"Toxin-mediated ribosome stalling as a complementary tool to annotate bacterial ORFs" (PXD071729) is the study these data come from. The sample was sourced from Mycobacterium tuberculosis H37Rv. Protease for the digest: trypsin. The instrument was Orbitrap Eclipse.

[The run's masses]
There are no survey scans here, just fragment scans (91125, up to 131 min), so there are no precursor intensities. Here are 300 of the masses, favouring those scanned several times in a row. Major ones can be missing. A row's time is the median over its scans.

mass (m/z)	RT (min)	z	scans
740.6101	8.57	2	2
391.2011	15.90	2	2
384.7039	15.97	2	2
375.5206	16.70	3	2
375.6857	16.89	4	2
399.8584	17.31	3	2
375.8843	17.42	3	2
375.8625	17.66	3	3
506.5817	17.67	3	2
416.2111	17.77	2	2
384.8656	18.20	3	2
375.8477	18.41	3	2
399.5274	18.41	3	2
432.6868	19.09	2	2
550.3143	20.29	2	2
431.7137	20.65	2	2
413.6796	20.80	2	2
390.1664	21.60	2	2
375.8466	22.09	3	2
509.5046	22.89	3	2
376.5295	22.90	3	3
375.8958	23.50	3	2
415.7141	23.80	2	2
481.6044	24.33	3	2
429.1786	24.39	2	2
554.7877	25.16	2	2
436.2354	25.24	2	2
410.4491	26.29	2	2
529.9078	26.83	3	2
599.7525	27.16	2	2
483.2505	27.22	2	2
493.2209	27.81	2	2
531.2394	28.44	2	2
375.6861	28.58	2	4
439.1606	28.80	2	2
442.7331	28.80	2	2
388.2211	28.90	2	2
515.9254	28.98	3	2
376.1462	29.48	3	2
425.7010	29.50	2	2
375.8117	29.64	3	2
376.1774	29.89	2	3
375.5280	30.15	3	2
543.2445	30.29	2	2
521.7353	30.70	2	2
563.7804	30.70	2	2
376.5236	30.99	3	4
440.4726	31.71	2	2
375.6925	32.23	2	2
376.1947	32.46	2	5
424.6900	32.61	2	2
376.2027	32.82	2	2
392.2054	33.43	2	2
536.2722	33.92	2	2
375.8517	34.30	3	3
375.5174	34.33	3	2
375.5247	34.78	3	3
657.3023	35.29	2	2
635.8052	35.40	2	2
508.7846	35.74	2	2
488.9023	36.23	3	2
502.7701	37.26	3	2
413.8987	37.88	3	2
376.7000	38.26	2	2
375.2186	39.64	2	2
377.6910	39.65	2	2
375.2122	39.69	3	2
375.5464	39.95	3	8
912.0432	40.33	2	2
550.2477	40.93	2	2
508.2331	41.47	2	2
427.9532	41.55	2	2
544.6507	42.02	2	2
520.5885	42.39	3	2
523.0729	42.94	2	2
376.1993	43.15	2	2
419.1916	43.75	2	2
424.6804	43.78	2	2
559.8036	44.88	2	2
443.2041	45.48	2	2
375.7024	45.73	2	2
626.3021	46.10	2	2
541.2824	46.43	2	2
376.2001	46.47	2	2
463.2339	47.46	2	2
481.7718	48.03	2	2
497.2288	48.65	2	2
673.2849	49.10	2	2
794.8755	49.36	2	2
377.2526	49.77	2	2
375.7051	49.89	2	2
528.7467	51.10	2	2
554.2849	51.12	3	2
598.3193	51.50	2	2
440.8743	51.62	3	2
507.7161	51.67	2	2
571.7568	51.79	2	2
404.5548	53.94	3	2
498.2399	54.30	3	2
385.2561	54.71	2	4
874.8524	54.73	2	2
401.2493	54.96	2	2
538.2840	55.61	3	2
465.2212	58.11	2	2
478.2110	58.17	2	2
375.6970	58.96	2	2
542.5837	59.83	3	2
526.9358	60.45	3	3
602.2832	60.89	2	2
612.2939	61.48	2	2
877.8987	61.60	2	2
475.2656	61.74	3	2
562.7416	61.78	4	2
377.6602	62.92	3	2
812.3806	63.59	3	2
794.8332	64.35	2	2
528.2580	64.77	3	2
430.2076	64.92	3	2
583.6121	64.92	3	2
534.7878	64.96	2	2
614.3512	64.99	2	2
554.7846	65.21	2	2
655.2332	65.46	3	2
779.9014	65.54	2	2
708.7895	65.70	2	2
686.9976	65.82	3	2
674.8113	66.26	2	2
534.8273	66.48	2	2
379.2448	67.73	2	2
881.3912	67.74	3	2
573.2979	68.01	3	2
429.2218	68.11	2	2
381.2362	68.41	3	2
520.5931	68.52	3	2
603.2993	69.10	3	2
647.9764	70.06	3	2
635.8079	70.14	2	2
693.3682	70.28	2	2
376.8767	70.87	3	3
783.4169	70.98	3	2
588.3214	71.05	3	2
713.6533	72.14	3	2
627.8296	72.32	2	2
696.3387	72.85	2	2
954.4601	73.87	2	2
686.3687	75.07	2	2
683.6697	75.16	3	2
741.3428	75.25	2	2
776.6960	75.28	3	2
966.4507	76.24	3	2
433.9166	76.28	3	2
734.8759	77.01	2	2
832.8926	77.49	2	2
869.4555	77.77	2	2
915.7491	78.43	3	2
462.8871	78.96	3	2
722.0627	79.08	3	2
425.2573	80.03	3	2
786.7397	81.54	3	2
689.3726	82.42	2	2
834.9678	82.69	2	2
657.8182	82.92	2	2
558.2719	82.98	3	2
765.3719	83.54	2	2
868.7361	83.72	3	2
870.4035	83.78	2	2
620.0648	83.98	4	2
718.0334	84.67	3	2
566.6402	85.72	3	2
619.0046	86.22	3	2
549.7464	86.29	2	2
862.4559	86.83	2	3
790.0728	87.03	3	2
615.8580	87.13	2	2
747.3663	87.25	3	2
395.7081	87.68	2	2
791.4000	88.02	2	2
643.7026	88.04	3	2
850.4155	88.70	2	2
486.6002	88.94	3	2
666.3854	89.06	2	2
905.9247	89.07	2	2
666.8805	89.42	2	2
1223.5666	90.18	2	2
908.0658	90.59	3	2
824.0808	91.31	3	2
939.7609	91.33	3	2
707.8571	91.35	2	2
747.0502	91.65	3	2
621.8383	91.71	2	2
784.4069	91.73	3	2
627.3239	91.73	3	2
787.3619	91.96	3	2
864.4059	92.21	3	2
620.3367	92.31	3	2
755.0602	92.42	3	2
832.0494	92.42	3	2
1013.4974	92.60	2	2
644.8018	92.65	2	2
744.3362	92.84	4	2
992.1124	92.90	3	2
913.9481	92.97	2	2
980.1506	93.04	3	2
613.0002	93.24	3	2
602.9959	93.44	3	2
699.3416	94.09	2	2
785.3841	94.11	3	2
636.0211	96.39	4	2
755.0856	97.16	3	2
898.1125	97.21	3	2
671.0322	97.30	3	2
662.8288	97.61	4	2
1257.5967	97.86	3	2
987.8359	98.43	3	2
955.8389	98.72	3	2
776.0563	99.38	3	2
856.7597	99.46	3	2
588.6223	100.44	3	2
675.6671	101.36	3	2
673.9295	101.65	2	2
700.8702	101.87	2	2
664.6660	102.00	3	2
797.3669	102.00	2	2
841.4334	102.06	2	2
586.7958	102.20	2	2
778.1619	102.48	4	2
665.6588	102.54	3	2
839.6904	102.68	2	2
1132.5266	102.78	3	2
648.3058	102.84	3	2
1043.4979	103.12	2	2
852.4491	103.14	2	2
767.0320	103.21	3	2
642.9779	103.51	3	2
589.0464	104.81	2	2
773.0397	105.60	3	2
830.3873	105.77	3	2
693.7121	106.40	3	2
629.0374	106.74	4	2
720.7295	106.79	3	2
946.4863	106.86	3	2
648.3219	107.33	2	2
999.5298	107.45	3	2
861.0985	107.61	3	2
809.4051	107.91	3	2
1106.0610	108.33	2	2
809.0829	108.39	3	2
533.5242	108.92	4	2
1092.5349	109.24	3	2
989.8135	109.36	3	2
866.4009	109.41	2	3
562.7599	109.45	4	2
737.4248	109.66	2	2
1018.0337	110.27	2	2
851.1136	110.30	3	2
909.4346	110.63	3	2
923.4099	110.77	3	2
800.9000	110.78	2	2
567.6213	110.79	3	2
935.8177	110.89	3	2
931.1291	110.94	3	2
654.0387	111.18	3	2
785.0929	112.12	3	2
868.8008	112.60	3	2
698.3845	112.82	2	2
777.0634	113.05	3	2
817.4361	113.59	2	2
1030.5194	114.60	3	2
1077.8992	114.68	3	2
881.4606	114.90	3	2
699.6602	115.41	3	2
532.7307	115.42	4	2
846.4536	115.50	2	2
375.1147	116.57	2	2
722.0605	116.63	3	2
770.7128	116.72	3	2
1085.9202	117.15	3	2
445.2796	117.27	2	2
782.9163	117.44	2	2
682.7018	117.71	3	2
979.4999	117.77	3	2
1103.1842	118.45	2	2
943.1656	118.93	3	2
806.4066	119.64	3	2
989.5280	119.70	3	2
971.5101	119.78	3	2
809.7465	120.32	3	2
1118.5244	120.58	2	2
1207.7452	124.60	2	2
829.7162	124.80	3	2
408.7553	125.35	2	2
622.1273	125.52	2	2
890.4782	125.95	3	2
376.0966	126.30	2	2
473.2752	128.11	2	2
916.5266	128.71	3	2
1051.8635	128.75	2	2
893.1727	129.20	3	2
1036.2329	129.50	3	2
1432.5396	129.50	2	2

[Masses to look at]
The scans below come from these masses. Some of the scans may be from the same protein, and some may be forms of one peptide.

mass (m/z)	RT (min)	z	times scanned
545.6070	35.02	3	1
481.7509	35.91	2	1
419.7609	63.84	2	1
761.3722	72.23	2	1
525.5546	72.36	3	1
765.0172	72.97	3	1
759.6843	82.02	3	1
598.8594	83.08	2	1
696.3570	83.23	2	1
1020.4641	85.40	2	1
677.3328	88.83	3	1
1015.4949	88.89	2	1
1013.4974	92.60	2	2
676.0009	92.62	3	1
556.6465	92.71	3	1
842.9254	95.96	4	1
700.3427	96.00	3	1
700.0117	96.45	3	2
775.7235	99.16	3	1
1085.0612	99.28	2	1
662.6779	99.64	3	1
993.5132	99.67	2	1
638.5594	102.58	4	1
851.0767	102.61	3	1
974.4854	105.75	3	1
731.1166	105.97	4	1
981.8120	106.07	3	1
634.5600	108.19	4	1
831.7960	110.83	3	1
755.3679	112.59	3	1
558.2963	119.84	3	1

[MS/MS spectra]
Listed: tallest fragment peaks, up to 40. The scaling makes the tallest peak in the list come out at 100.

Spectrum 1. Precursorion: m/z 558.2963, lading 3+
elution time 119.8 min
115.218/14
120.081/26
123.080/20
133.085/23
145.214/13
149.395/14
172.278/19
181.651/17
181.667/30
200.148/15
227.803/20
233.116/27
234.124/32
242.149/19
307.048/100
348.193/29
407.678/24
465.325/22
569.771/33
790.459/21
Marked peaks: nothing assigned
Possible identities: no peptide assigned

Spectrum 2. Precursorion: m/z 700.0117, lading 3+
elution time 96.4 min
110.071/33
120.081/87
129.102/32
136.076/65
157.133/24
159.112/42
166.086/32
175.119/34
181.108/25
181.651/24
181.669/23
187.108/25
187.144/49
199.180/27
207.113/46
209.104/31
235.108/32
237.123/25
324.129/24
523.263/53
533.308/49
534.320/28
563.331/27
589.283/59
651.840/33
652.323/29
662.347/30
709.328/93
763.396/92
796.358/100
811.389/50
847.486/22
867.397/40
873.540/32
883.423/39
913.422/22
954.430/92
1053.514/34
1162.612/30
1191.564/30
Marked peaks: 175.119: y1; 563.331: y5; 847.486: y8; 651.840: y13^2+; 235.108: b2; 796.358: b7; 207.113: a2; 110.071: immonium H; 120.081: immonium F; 136.076: immonium Y
Possible identities:
1. YAVNNSFGFGGHNVALAFGR	high

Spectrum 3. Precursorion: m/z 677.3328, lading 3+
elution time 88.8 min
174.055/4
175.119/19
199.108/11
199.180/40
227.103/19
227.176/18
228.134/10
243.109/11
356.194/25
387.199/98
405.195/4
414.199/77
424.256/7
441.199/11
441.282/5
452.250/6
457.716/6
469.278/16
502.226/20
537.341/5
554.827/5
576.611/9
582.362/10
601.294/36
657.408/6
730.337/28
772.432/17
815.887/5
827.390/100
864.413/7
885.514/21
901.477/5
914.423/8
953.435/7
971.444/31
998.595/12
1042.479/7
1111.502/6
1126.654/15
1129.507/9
Marked peaks: 175.119: y1; 387.199: y3; 502.226: y4; 601.294: y5; 730.337: y6; 827.390: y7; 414.199: y7^2+; 914.423: y8; 457.716: y8^2+; 971.444: y9; 1042.479: y10; 1129.507: y11; 227.176: b2; 469.278: b5; 582.362: b6; 772.432: b7; 901.477: b8; 405.195: y7-18^2+; 953.435: y9-18; 1111.502: y11-18; 452.250: b5-17; 199.180: a2; 441.282: a5; 199.108: int PE-28; 227.103: int PE; 228.134: int LGG; 243.109: int GGQ; 356.194: int LGGQ; 441.199: int PEVD
Possible identities:
1. LLGGQLW(+3.99)ESAGSPEVDPDR	high

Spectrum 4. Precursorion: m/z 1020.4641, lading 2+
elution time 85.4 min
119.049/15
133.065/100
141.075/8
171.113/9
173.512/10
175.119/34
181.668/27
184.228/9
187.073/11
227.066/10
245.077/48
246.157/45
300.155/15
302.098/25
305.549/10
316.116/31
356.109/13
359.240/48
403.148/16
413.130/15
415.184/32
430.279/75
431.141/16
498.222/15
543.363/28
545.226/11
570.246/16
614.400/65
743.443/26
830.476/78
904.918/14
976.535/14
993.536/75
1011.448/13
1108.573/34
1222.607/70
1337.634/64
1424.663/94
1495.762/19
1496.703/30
Marked peaks: nothing assigned
Possible identities: unassigned
Several fragments fit a peptide of similar m/z: LGEDEASDNDYSEALALAR, 2+, precursor 1019.96. Ions: 171.113: b2; 175.119: y1; 246.157: y2; 300.155: b3; 359.240: y3; 415.184: b4; 430.279: y4; 543.363: y5; 614.400: y6; 743.443: y7; 830.476: y8; 993.536: y9; 1222.607: y11; 1337.634: y12; 1424.663: y13

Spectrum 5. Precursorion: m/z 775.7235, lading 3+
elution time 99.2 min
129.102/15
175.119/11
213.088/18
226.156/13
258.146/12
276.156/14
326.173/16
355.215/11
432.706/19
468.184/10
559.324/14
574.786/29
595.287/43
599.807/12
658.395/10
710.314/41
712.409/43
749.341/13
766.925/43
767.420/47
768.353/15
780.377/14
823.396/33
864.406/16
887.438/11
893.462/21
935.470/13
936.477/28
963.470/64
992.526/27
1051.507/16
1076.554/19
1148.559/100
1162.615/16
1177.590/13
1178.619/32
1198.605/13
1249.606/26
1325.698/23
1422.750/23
Marked peaks: 175.119: y1; 710.314: y6; 823.396: y7; 936.477: y8; 1051.507: y9; 1148.559: y10; 574.786: y10^2+; 1249.606: y11; 864.406: b8; 432.706: b8^2+; 963.470: b9; 1076.554: b10; 1177.590: b11; 749.341: b7-18; 935.470: a9; 213.088: int DP; 326.173: int PDL
Possible identities:
1. WLHGTGDPVITPDLLDGYAER	very high
Apparently also in the isolation window: KPFSVVLFDEIEK, 2+, precursor 775.93. Ions: 226.156: b2; 276.156: y2; 559.324: b5; 658.395: b6; 780.377: y6; 893.462: y7; 992.526: y8; 1162.615: b10; 1325.698: y11; 1422.750: y12

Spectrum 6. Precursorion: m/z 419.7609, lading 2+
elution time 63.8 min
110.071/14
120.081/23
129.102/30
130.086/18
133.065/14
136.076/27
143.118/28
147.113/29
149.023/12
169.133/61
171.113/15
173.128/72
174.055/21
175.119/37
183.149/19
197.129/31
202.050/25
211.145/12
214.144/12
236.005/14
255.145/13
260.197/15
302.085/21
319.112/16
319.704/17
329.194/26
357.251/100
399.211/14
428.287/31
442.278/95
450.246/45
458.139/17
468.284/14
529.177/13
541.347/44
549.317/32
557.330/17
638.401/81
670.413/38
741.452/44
Marked peaks: 175.119: y1; 329.194: y3; 442.278: y4; 541.347: y5; 638.401: y6; 319.704: y6^2+; 255.145: y2-17; 173.128: a2
Possible identities:
1. SLPVIGPR	very high

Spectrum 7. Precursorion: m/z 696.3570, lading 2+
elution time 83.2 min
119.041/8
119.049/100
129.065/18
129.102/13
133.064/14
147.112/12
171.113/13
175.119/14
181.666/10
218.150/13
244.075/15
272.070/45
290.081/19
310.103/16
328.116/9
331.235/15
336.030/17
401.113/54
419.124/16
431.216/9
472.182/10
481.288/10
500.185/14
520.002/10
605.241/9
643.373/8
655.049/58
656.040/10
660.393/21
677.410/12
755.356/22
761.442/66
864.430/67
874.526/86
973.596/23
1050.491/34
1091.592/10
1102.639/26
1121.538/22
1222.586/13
Marked peaks: 147.112: y1; 218.150: y2; 331.235: y3; 660.393: y6; 761.442: y7; 874.526: y8; 973.596: y9; 1102.639: y10; 290.081: b2; 419.124: b3; 129.102: y1-18; 643.373: y6-17; 272.070: b2-18; 401.113: b3-18; 500.185: b4-18; 431.216: int LTTD
Possible identities:
1. EC(+57.02)EVLTTDILAK	very high
Apparently also in the isolation window: VATAGEPNFMDLK, 2+, precursor 696.85. Ions: 171.113: b2; 864.430: y7; 1050.491: y9; 1121.538: y10; 1222.586: y11

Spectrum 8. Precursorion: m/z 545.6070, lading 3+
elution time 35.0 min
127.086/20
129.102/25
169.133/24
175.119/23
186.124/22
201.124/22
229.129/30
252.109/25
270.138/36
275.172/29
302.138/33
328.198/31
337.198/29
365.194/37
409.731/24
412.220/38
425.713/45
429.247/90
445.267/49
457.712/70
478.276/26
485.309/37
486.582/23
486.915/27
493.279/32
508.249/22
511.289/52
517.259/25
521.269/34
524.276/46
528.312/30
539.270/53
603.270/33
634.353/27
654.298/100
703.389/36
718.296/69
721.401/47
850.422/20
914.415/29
Marked peaks: 175.119: y1; 603.270: y5; 302.138: y5^2+; 718.296: y6; 914.415: y8; 457.712: y8^2+; 365.194: b4; 478.276: b5; 721.401: b7; 409.731: b8^2+; 539.270: y5-64; 270.138: y5-64^2+; 654.298: y6-64; 850.422: y8-64; 425.713: y8-64^2+; 703.389: b7-18; 337.198: a4; 524.276: parent-64^3+; 252.109: int GGH
Possible identities:
1. IGGHLKDPVDSHM(+15.99)GR	very high

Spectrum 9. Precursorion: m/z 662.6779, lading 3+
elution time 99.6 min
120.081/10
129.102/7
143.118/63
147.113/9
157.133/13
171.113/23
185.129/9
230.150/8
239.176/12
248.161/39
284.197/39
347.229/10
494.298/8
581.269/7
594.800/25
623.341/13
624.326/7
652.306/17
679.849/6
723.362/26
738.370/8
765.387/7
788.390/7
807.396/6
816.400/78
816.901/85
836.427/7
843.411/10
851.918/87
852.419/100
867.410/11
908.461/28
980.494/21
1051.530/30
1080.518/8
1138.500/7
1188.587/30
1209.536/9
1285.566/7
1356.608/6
Marked peaks: 147.113: y1; 248.161: y2; 347.229: y3; 494.298: y4; 623.341: y5; 738.370: y6; 867.410: y7; 980.494: y8; 1051.530: y9; 1188.587: y10; 594.800: y10^2+; 679.849: y12^2+; 723.362: y13^2+; 816.400: y15^2+; 851.918: y16^2+; 908.461: y17^2+; 171.113: b2; 284.197: b3; 129.102: y1-18; 230.150: y2-18; 807.396: y15-18^2+; 843.411: y16-17^2+; 143.118: a2; 157.133: int LA-28; 185.129: int LA; 120.081: immonium F; 816.901: y15^2+ M+1; 852.419: y16^2+ M+1
Possible identities:
1. GLLAGESGIHALEDEFVTK	very high

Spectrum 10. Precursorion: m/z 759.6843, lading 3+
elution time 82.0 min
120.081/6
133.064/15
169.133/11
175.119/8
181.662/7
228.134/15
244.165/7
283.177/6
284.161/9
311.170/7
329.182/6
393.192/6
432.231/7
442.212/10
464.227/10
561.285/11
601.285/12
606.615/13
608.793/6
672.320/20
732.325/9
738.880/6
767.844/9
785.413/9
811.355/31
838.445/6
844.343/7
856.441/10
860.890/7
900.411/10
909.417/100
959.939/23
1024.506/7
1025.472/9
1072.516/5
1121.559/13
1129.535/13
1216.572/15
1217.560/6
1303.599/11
Marked peaks: 175.119: y1; 393.192: y2; 464.227: y3; 601.285: y4; 672.320: y5; 785.413: y6; 856.441: y7; 1072.516: y9; 1129.535: y10; 1216.572: y11; 608.793: y11^2+; 1303.599: y12; 732.325: y13^2+; 767.844: y14^2+; 811.355: y15^2+; 860.890: y16^2+; 909.417: y17^2+; 959.939: y18^2+; 1025.472: y19^2+; 228.134: b3; 900.411: y17-18^2+; 442.212: b5-18; 284.161: int PVS
Possible identities:
1. AGVMTPVSAC(+57.02)SSGSEAIAHAW(+31.99)R	high

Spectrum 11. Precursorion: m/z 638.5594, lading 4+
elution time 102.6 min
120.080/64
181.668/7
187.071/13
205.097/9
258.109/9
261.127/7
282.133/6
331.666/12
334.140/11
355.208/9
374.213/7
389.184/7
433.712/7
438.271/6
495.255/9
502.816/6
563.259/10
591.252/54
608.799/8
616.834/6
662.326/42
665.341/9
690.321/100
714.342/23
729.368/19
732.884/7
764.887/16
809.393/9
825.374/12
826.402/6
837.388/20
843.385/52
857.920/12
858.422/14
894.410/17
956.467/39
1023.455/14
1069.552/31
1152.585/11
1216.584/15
Marked peaks: 355.208: y3; 714.342: y6; 843.385: y7; 956.467: y8; 1069.552: y9; 1216.584: y10; 608.799: y10^2+; 665.341: y11^2+; 729.368: y13^2+; 764.887: y14^2+; 857.920: y16^2+; 591.252: b5; 690.321: b6; 837.388: b7; 894.410: b8; 1023.455: b9; 825.374: y7-18; 1152.585: y10-64; 732.884: y14-64^2+; 563.259: a5; 662.326: a6; 809.393: a7; 187.071: int GE; 205.097: int GF; 258.109: int GEA; 261.127: int LM(+15.99); 334.140: int FGE; 374.213: int LM(+15.99)L; 389.184: int GALM(+15.99); 120.080: immonium F; 858.422: y16^2+ M+1
Possible identities:
1. DRDGFVFGEAGALM(+15.99)LIETEEHAK	very high

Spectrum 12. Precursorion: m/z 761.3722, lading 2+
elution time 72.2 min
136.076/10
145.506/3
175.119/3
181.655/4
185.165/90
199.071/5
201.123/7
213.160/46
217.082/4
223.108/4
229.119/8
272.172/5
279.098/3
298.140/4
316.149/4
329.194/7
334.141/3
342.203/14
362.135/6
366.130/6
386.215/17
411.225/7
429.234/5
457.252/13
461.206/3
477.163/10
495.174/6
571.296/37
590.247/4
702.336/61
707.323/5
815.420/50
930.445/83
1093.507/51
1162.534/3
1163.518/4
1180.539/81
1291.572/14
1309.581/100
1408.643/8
Marked peaks: 175.119: y1; 272.172: y2; 329.194: y3; 386.215: y4; 457.252: y5; 571.296: y6; 702.336: y7; 815.420: y8; 930.445: y9; 1093.507: y10; 1180.539: y11; 1309.581: y12; 1408.643: y13; 213.160: b2; 342.203: b3; 429.234: b4; 707.323: b6; 1162.534: y11-18; 1163.518: y11-17; 1291.572: y12-18; 411.225: b4-18; 185.165: a2; 199.071: int ES-18; 201.123: int VE-28; 217.082: int ES; 229.119: int VE; 279.098: int YD; 298.140: int VES-18; 316.149: int VES; 366.130: int SYD; 495.174: int ESYD; 136.076: immonium Y
Possible identities:
1. IVESYDLMNAGGPR	very high

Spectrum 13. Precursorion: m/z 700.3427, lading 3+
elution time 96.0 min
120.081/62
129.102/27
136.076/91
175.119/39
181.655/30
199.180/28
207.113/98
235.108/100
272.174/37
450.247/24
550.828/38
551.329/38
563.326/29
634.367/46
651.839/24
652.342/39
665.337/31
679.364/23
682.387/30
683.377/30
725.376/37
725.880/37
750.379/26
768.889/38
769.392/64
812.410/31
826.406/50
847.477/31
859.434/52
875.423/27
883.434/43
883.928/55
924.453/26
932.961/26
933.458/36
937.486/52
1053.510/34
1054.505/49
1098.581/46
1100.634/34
Relative to scan 2, the neutral mass is about 0.99 Da heavier. The peaks in common include that scan's b2, y1, y5, y8 and y13^2+.
Marked peaks: 175.119: y1; 450.247: y4; 563.326: y5; 634.367: y6; 847.477: y8; 1098.581: y11; 651.839: y13^2+; 725.376: y14^2+; 768.889: y15^2+; 826.406: y16^2+; 883.434: y17^2+; 932.961: y18^2+; 235.108: b2; 924.453: y18-17^2+; 207.113: a2; 120.081: immonium F; 136.076: immonium Y; 652.342: y13^2+ M+1; 725.880: y14^2+ M+1; 769.392: y15^2+ M+1; 883.928: y17^2+ M+1; 933.458: y18^2+ M+1
Possible identities:
1. YAVNN(+0.98)SFGFGGHNVALAFGR	high
2. YAVN(+0.98)NSFGFGGHNVALAFGR	very low

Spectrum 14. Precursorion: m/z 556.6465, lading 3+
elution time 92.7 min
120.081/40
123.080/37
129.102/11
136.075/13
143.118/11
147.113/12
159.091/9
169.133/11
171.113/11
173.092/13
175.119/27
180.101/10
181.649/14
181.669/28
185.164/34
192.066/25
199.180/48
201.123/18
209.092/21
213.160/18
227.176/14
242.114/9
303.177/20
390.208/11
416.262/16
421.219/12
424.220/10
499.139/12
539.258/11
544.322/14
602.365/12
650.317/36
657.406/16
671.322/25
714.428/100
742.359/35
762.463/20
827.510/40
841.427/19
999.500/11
Marked peaks: 175.119: y1; 303.177: y3; 416.262: y4; 544.322: y5; 657.406: y6; 714.428: y7; 827.510: y8; 671.322: b7; 742.359: b8; 841.427: b9
Possible identities:
1. IM(+15.99)PNGAAAVIGLQLGAR	very high

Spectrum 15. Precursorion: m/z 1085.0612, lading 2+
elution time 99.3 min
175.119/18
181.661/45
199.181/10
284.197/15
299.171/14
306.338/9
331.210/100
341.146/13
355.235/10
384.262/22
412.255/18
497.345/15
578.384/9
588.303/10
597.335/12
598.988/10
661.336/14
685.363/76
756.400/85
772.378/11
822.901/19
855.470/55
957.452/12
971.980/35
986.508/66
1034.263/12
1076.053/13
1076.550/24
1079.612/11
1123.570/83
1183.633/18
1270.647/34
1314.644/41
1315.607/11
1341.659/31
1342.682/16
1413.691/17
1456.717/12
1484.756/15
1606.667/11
Marked peaks: 175.119: y1; 331.210: y3; 588.303: y6; 685.363: y7; 756.400: y8; 855.470: y9; 986.508: y10; 1123.570: y11; 1270.647: y12; 1341.659: y13; 1456.717: y14; 772.378: y15^2+; 822.901: y16^2+; 971.980: y20^2+; 284.197: b3; 355.235: b4; 412.255: b5; 1183.633: b12; 1314.644: b13; 1484.756: b15; 199.181: a2; 384.262: a5; 1076.053: parent-18^2+; 1076.550: parent-17^2+; 299.171: int LGAG
Possible identities:
1. LLGAGITSDAFHMVAPAADGVR	very high

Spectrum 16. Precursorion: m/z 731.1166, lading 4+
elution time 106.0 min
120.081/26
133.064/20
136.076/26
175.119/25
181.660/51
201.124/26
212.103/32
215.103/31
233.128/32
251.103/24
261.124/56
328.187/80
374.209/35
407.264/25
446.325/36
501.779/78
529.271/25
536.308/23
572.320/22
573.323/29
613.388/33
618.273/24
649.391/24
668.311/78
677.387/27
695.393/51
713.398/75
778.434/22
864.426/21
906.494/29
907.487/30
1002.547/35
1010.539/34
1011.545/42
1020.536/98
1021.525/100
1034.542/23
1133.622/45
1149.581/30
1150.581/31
Marked peaks: 175.119: y1; 529.271: y5; 907.487: b9; 136.076: immonium Y
Possible identities:
1. DGVIPPTLNYETPDPEIDLDVVAGEPR	low

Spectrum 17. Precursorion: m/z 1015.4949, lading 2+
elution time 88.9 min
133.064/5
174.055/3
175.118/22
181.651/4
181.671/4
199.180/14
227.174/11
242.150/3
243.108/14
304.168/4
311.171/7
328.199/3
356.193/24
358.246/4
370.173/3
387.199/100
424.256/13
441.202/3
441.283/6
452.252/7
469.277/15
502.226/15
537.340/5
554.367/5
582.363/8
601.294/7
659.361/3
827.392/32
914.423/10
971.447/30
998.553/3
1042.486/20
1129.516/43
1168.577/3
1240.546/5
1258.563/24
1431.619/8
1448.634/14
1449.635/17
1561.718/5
The same neutral mass as scan 3, in a different charge state and at about the same time. Recurring here: that scan's y3, y4, y5, y7, y8, y9, y10 and y11.
Marked peaks: 175.118: y1; 387.199: y3; 502.226: y4; 601.294: y5; 827.392: y7; 914.423: y8; 971.447: y9; 1042.486: y10; 1129.516: y11; 1258.563: y12; 1448.634: y13; 1561.718: y14; 227.174: b2; 469.277: b5; 582.363: b6; 370.173: y3-17; 1240.546: y12-18; 1431.619: y13-17; 452.252: b5-17; 199.180: a2; 441.283: a5; 554.367: a6; 242.150: int QL; 243.108: int GGQ; 304.168: int LW(+3.99); 356.193: int LGGQ; 441.202: int PEVD; 1449.635: y13 M+1
Possible identities:
1. LLGGQLW(+3.99)ESAGSPEVDPDR	high

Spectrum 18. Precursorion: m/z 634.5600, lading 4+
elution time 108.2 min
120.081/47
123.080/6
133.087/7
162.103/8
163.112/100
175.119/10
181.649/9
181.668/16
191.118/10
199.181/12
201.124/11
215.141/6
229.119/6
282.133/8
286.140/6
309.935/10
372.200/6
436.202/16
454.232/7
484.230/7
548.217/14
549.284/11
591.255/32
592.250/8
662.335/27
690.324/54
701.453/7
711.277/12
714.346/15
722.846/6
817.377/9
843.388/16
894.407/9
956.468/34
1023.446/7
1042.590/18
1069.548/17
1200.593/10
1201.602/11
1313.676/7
Relative to scan 11, the neutral mass is about 16.00 Da lighter. Recurring here: scan 11's b5, b6, b8, b9, y6, y7, y8 and y9. Shifted by that mass: that scan's y10 to 1200.593.
Marked peaks: 714.346: y6; 843.388: y7; 956.468: y8; 1069.548: y9; 1200.593: y10; 1313.676: y11; 591.255: b5; 690.324: b6; 894.407: b8; 1023.446: b9; 201.124: y2-17; 1201.602: y22-18^2+; 120.081: immonium F
Possible identities:
1. DRDGFVFGEAGALMLIETEEHAK	high

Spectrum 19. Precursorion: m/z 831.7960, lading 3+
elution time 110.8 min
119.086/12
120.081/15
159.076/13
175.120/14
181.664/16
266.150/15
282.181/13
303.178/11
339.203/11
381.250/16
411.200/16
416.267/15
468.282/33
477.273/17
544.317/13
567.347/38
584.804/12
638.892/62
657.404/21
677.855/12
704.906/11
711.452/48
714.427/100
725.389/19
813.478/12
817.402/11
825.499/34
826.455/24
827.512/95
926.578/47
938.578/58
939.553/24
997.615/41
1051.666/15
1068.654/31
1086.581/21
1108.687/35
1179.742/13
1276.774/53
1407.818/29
Relative to scan 14, this peptide measures about 825.45 Da heavier. Shared peaks include scan 14's y1, y3, y4, y5, y6, y7 and y8.
Marked peaks: 175.120: y1; 303.178: y3; 416.267: y4; 544.317: y5; 657.404: y6; 714.427: y7; 827.512: y8; 926.578: y9; 997.615: y10; 1068.654: y11; 1407.818: y15; 468.282: b5; 567.347: b6; 826.455: b8; 1086.581: b10; 266.150: b3-18; 282.181: int PLA; 381.250: int PLAV; 411.200: int PNGAA
Possible identities:
1. VSPLAVQMIM(+15.99)PNGAAAVIGLQLGAR	high
2. VSPLAVQM(+15.99)IMPNGAAAVIGLQLGAR	very low
Apparently also in the isolation window: SALDPAGILNPGVLLGR, 2+, precursor 831.98. Ions: 159.076: b2; 711.452: y7; 725.389: b8; 825.499: y8; 938.578: y9; 1051.666: y10; 1108.687: y11; 1276.774: y13

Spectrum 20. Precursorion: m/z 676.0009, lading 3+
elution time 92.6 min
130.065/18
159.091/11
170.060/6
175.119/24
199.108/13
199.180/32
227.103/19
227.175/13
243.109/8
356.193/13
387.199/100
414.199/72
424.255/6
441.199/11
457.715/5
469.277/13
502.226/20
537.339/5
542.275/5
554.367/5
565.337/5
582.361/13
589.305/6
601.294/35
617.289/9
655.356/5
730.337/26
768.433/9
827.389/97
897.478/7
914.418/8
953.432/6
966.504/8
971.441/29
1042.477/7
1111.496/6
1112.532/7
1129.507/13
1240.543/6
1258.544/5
Against scan 17, the neutral mass is about 3.99 Da lighter. Shared peaks include scan 17's y4, y5, y7, y8, y9, y10, y11 and y12.
Marked peaks: 175.119: y1; 387.199: y3; 502.226: y4; 601.294: y5; 730.337: y6; 827.389: y7; 414.199: y7^2+; 914.418: y8; 457.715: y8^2+; 971.441: y9; 1042.477: y10; 1129.507: y11; 1258.544: y12; 227.175: b2; 469.277: b5; 582.361: b6; 768.433: b7; 897.478: b8; 953.432: y9-18; 1111.496: y11-18; 1240.543: y12-18; 565.337: b6-17; 966.504: b9-18; 199.180: a2; 554.367: a6; 199.108: int PE-28; 227.103: int PE; 243.109: int GGQ; 356.193: int LGGQ; 441.199: int PEVD; 159.091: immonium W
Possible identities:
1. LLGGQLWESAGSPEVDPDR	very high

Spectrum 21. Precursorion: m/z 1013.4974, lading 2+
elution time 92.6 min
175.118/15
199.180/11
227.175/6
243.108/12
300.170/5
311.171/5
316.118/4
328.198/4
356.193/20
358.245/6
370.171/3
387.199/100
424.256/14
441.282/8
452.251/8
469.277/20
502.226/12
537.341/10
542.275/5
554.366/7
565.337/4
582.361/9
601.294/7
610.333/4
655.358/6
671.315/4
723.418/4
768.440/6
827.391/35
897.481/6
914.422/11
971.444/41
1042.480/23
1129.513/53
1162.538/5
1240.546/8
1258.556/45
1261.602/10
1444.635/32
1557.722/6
The same neutral mass as scan 20, at another charge and at about the same time. Shared peaks include scan 20's y4, y5, y7, y8, y9, y10, y11 and y12.
Marked peaks: 175.118: y1; 387.199: y3; 502.226: y4; 601.294: y5; 827.391: y7; 914.422: y8; 971.444: y9; 1042.480: y10; 1129.513: y11; 1258.556: y12; 1444.635: y13; 1557.722: y14; 227.175: b2; 469.277: b5; 582.361: b6; 768.440: b7; 897.481: b8; 370.171: y3-17; 1240.546: y12-18; 452.251: b5-17; 565.337: b6-17; 199.180: a2; 441.282: a5; 554.366: a6; 243.108: int GGQ; 300.170: int LW; 356.193: int LGGQ
Possible identities:
1. LLGGQLWESAGSPEVDPDR	very high

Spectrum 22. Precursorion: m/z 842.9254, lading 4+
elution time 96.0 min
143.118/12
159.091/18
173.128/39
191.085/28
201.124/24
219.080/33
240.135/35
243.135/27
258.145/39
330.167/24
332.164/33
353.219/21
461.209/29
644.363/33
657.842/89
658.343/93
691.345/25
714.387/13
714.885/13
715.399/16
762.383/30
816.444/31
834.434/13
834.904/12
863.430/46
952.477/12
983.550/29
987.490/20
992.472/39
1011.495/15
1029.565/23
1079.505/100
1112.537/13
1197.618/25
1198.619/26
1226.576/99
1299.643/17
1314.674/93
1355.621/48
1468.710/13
Marked peaks: 987.490: y10; 1197.618: y12; 1299.643: y26^2+; 952.477: y29^3+; 201.124: b2; 330.167: b3; 173.128: a2; 1198.619: y12 M+1
Possible identities:
1. SLELAGLSPADIDHVN(+0.98)AHGTATPIGDAAEANAIR	very low
2. SLELAGLSPADIDHVNAHGTATPIGDAAEANAIR isolated at M+1	very low

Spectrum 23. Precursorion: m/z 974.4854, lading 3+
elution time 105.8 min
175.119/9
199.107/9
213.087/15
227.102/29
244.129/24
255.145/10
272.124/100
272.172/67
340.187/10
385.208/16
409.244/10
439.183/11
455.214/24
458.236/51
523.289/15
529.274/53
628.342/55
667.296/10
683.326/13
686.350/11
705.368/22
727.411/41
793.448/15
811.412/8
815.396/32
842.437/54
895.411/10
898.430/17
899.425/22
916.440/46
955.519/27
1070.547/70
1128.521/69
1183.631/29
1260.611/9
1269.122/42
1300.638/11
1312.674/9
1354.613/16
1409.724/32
Marked peaks: 175.119: y1; 272.172: y2; 458.236: y4; 529.274: y5; 628.342: y6; 727.411: y7; 842.437: y8; 955.519: y9; 1183.631: y11; 1312.674: y12; 1409.724: y13; 705.368: y13^2+; 811.412: y15^2+; 1269.122: y23^2+; 272.124: b3; 385.208: b4; 793.448: b8; 1070.547: b10; 1300.638: b12; 255.145: y2-17; 1260.611: y23-17^2+; 244.129: a3; 199.107: int PT; 213.087: int PD; 227.102: int PE; 340.187: int PEI; 409.244: int IPPT; 439.183: int PDPE; 455.214: int DPEI; 523.289: int PPTLN; 667.296: int PDPEID; 683.326: int PEIDLD; 686.350: int PPTLNY
Possible identities:
1. DGVIPPTLNYETPDPEIDLDVVAGEPR	very high

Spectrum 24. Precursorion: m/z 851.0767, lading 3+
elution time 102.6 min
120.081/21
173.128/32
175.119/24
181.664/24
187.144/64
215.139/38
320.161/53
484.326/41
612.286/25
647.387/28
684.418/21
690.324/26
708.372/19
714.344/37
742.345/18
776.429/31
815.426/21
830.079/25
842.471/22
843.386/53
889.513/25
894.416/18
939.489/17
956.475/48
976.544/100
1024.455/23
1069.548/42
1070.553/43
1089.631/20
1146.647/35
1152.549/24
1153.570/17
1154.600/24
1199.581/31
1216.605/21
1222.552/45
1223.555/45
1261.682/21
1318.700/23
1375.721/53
The same neutral mass as scan 11, at another charge and at about the same time. Shared peaks include that scan's b6, b8, y6, y7, y8, y9 and y10.
Marked peaks: 714.344: y6; 843.386: y7; 956.475: y8; 1069.548: y9; 1216.605: y10; 690.324: b6; 894.416: b8; 1222.552: b12; 1199.581: y10-17; 120.081: immonium F; 1070.553: y9 M+1; 1223.555: b12 M+1
Possible identities:
1. DRDGFVFGEAGALM(+15.99)LIETEEHAK	high

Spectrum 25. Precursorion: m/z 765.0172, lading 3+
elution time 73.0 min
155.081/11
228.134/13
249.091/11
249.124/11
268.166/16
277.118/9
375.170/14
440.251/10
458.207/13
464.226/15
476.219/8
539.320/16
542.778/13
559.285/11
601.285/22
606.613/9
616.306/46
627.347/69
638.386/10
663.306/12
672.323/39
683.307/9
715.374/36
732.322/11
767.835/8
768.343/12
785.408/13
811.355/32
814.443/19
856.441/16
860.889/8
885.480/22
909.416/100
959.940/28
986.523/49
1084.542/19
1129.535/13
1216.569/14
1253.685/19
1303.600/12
Against scan 10, this peptide measures about 16.00 Da heavier. The peaks in common include scan 10's y11, y12, y13^2+, y14^2+, y15^2+, y16^2+, y17^2+ and y18^2+.
Marked peaks: 464.226: y3; 601.285: y4; 672.323: y5; 785.408: y6; 856.441: y7; 1129.535: y10; 1216.569: y11; 1303.600: y12; 732.322: y13^2+; 767.835: y14^2+; 811.355: y15^2+; 860.889: y16^2+; 909.416: y17^2+; 959.940: y18^2+; 228.134: b3; 375.170: b4; 476.219: b5; 458.207: b5-18; 249.091: int M(+15.99)T; 768.343: y14^2+ M+1
Possible identities:
1. AGVM(+15.99)TPVSAC(+57.02)SSGSEAIAHAW(+31.99)R	high

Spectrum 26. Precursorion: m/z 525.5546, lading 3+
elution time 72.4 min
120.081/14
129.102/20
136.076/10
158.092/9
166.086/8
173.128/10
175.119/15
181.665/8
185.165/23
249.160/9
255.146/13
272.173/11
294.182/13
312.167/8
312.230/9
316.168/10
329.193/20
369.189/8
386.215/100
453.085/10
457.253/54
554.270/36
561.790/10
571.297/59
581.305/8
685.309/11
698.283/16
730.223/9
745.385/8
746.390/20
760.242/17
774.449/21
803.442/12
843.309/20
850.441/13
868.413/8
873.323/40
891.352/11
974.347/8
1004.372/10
Relative to scan 12, the neutral mass is about 52.91 Da heavier. Shared peaks include that scan's y1, y2, y3, y4, y5 and y6. Moved by the same mass: that scan's b6 to 760.242.
Marked peaks: 175.119: y1; 272.173: y2; 329.193: y3; 386.215: y4; 457.253: y5; 571.297: y6; 760.242: b6; 873.323: b7; 1004.372: b8; 158.092: y1-17; 255.146: y2-17; 312.167: y3-17; 369.189: y4-17; 554.270: y6-17; 685.309: y7-17; 185.165: a2; 136.076: immonium Y
Possible identities:
1. IVESYDLMNAGGPR plus an iron(III) ion in place of three protons (+52.911 Da), site not determined	high

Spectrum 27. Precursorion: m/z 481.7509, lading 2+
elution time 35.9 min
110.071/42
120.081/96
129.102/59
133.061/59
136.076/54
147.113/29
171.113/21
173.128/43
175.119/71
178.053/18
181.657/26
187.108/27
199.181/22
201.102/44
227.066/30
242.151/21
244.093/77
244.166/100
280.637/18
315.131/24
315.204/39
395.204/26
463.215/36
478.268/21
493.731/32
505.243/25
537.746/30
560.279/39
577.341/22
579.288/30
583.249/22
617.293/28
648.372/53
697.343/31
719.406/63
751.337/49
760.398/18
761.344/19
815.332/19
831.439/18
Marked peaks: 147.113: y1; 244.166: y2; 315.204: y3; 478.268: y4; 648.372: y6; 719.406: y7; 244.093: b2; 315.131: b3; 129.102: y1-18; 227.066: b2-17; 242.151: int AAV; 136.076: immonium Y
Possible identities:
1. DQAAVYAPK	very high

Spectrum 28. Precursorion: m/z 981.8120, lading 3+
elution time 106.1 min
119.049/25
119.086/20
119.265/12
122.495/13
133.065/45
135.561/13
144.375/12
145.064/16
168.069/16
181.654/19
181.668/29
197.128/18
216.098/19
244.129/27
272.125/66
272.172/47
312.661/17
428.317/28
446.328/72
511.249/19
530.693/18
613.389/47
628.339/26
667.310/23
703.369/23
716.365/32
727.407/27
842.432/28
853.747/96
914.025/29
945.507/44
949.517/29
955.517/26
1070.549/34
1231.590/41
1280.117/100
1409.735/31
Marked peaks: 272.172: y2; 628.339: y6; 727.407: y7; 842.432: y8; 955.517: y9; 716.365: y13^2+; 1231.590: y22^2+; 1280.117: y23^2+; 272.125: b3; 1070.549: b10; 244.129: a3
Possible identities:
1. DGVIPPTLNYETPDPEIDLDVVAGEPR with a sodium ion in place of a proton (+21.982 Da); the site is not settled	low

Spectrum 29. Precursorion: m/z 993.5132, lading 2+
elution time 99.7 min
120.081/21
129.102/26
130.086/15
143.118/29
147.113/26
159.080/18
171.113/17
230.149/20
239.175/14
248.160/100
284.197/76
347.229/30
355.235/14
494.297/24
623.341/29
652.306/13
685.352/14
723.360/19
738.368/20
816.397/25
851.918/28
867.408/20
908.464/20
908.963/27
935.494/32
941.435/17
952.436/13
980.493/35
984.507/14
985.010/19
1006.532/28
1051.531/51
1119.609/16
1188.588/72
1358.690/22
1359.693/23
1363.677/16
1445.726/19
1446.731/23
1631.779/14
Same neutral mass as scan 9, in a different charge state and at about the same time. Shared peaks include that scan's y7, y8, y9, y10, y13^2+, y15^2+, y16^2+ and y17^2+.
Marked peaks: 147.113: y1; 248.160: y2; 347.229: y3; 494.297: y4; 623.341: y5; 738.368: y6; 867.408: y7; 980.493: y8; 1051.531: y9; 1188.588: y10; 1358.690: y12; 1445.726: y13; 723.360: y13^2+; 1631.779: y15; 816.397: y15^2+; 851.918: y16^2+; 908.464: y17^2+; 171.113: b2; 284.197: b3; 355.235: b4; 685.352: b8; 935.494: b10; 1006.532: b11; 1119.609: b12; 1363.677: b14; 129.102: y1-18; 130.086: y1-17; 230.149: y2-18; 143.118: a2; 984.507: parent-18^2+; 120.081: immonium F; 908.963: y17^2+ M+1; 985.010: parent-18^2+ M+1; 1359.693: y12 M+1; 1446.731: y13 M+1
Possible identities:
1. GLLAGESGIHALEDEFVTK	very high

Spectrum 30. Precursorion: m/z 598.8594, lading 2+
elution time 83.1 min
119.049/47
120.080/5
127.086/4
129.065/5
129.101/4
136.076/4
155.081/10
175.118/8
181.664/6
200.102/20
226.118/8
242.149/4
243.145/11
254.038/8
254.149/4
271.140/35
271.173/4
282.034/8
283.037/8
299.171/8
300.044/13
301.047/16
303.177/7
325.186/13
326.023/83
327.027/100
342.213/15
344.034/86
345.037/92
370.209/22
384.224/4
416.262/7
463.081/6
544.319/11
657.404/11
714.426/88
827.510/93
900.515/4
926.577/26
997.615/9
Compared with scan 14, this peptide measures about 471.21 Da lighter. Shared peaks include scan 14's y1, y3, y4, y5, y6, y7 and y8. Shifted by that mass: scan 14's b7 to 200.102 (b3 here), b8 to 271.140 (b4 here), b9 to 370.209 (b5 here).
Marked peaks: 175.118: y1; 303.177: y3; 416.262: y4; 544.319: y5; 657.404: y6; 714.426: y7; 827.510: y8; 926.577: y9; 997.615: y10; 129.065: b2; 200.102: b3; 271.140: b4; 370.209: b5; 243.145: a4; 342.213: a5; 242.149: int AAV; 299.171: int GLQ
Possible identities:
1. GAAAVIGLQLGAR	very high

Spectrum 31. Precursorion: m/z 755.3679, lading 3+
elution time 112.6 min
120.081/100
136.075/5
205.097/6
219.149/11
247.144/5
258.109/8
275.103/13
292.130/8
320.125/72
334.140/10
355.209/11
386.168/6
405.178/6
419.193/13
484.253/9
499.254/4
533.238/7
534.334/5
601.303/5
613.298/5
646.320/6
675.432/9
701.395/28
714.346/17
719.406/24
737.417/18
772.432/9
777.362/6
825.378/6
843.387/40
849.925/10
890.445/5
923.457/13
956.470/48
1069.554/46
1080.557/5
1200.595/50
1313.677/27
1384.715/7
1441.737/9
Relative to scan 18, the neutral mass is about 271.13 Da lighter. Shared peaks include scan 18's y6, y7, y8, y9, y10 and y11. Shifted by that mass: scan 18's b5 to 320.125 (b3 here), b6 to 419.193 (b4 here).
Marked peaks: 355.209: y3; 484.253: y4; 613.298: y5; 714.346: y6; 843.387: y7; 956.470: y8; 1069.554: y9; 1200.595: y10; 1313.677: y11; 1384.715: y12; 1441.737: y13; 849.925: y16^2+; 923.457: y17^2+; 320.125: b3; 419.193: b4; 825.378: y7-18; 292.130: a3; 205.097: int GF; 219.149: int FV-28; 247.144: int FV; 258.109: int GEA; 334.140: int FGE; 405.178: int FGEA; 120.081: immonium F
Possible identities:
1. DGFVFGEAGALMLIETEEHAK	very high

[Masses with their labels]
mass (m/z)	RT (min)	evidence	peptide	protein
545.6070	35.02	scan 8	IGGHLKDPVDSHM(+15.99)GR	kasA
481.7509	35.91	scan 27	DQAAVYAPK	kasA
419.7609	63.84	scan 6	SLPVIGPR	ephF
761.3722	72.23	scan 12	IVESYDLMNAGGPR	kasA
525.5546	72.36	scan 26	IVESYDLMNAGGPR with an iron(III) ion in place of three protons (+52.911 Da) (unlocalised)	kasA
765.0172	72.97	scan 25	AGVM(+15.99)TPVSAC(+57.02)SSGSEAIAHAW(+31.99)R	kasA
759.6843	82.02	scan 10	AGVMTPVSAC(+57.02)SSGSEAIAHAW(+31.99)R	kasA
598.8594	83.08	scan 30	GAAAVIGLQLGAR	kasA
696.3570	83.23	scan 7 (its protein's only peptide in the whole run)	EC(+57.02)EVLTTDILAK	lprC (rests on one peptide)
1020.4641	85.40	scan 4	unknown	-
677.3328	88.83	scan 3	LLGGQLW(+3.99)ESAGSPEVDPDR	kasA
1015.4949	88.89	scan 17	LLGGQLW(+3.99)ESAGSPEVDPDR	kasA
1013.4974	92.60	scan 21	LLGGQLWESAGSPEVDPDR	kasA
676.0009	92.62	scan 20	LLGGQLWESAGSPEVDPDR	kasA
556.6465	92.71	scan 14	IM(+15.99)PNGAAAVIGLQLGAR	kasA
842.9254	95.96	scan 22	SLELAGLSPADIDHVN(+0.98)AHGTATPIGDAAEANAIR (only a guess)	kasA, if the peptide is right
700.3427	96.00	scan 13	YAVNN(+0.98)SFGFGGHNVALAFGR (site uncertain)	kasA
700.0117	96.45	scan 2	YAVNNSFGFGGHNVALAFGR	kasA
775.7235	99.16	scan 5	WLHGTGDPVITPDLLDGYAER	ephF
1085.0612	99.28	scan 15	LLGAGITSDAFHMVAPAADGVR	kasA
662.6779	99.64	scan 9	GLLAGESGIHALEDEFVTK	kasA
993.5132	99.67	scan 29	GLLAGESGIHALEDEFVTK	kasA
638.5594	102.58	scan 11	DRDGFVFGEAGALM(+15.99)LIETEEHAK	kasA
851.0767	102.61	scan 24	DRDGFVFGEAGALM(+15.99)LIETEEHAK	kasA
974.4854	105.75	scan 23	DGVIPPTLNYETPDPEIDLDVVAGEPR	kasA
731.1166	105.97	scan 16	DGVIPPTLNYETPDPEIDLDVVAGEPR (uncertain)	kasA, if the peptide is right
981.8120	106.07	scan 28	DGVIPPTLNYETPDPEIDLDVVAGEPR with a sodium ion in place of a proton (+21.982 Da); the site is not settled (only a guess)	kasA, if the peptide is right
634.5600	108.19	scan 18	DRDGFVFGEAGALMLIETEEHAK	kasA
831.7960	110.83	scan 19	VSPLAVQMIM(+15.99)PNGAAAVIGLQLGAR (site uncertain)	kasA
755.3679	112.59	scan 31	DGFVFGEAGALMLIETEEHAK	kasA
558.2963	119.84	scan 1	unknown	-

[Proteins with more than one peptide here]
- Scans 2, 3, 8, 9, 10, 11, 12, 13, 14, 15, 17, 18, 19, 20, 21, 23, 24, 25, 26, 27, 29, 30 and 31: 14 peptides of 3-oxoacyl-[acyl-carrier-protein] synthase 1 (kasA, P9WQD9). These scans cover residues 35-53, 60-74, 89-107, 122-135, 137-183, 233-255, 265-286, 332-340, 364-390 and 396-415 of its 416 residues. Scans 16, 22 and 28 may belong here too.
- Scans 5 and 6: 2 peptides of Possible epoxide hydrolase EphF (Epoxide hydratase) (Arene-oxide hydratase) (ephF, P96811). These scans cover residues 158-165 and 240-260 of its 300 residues.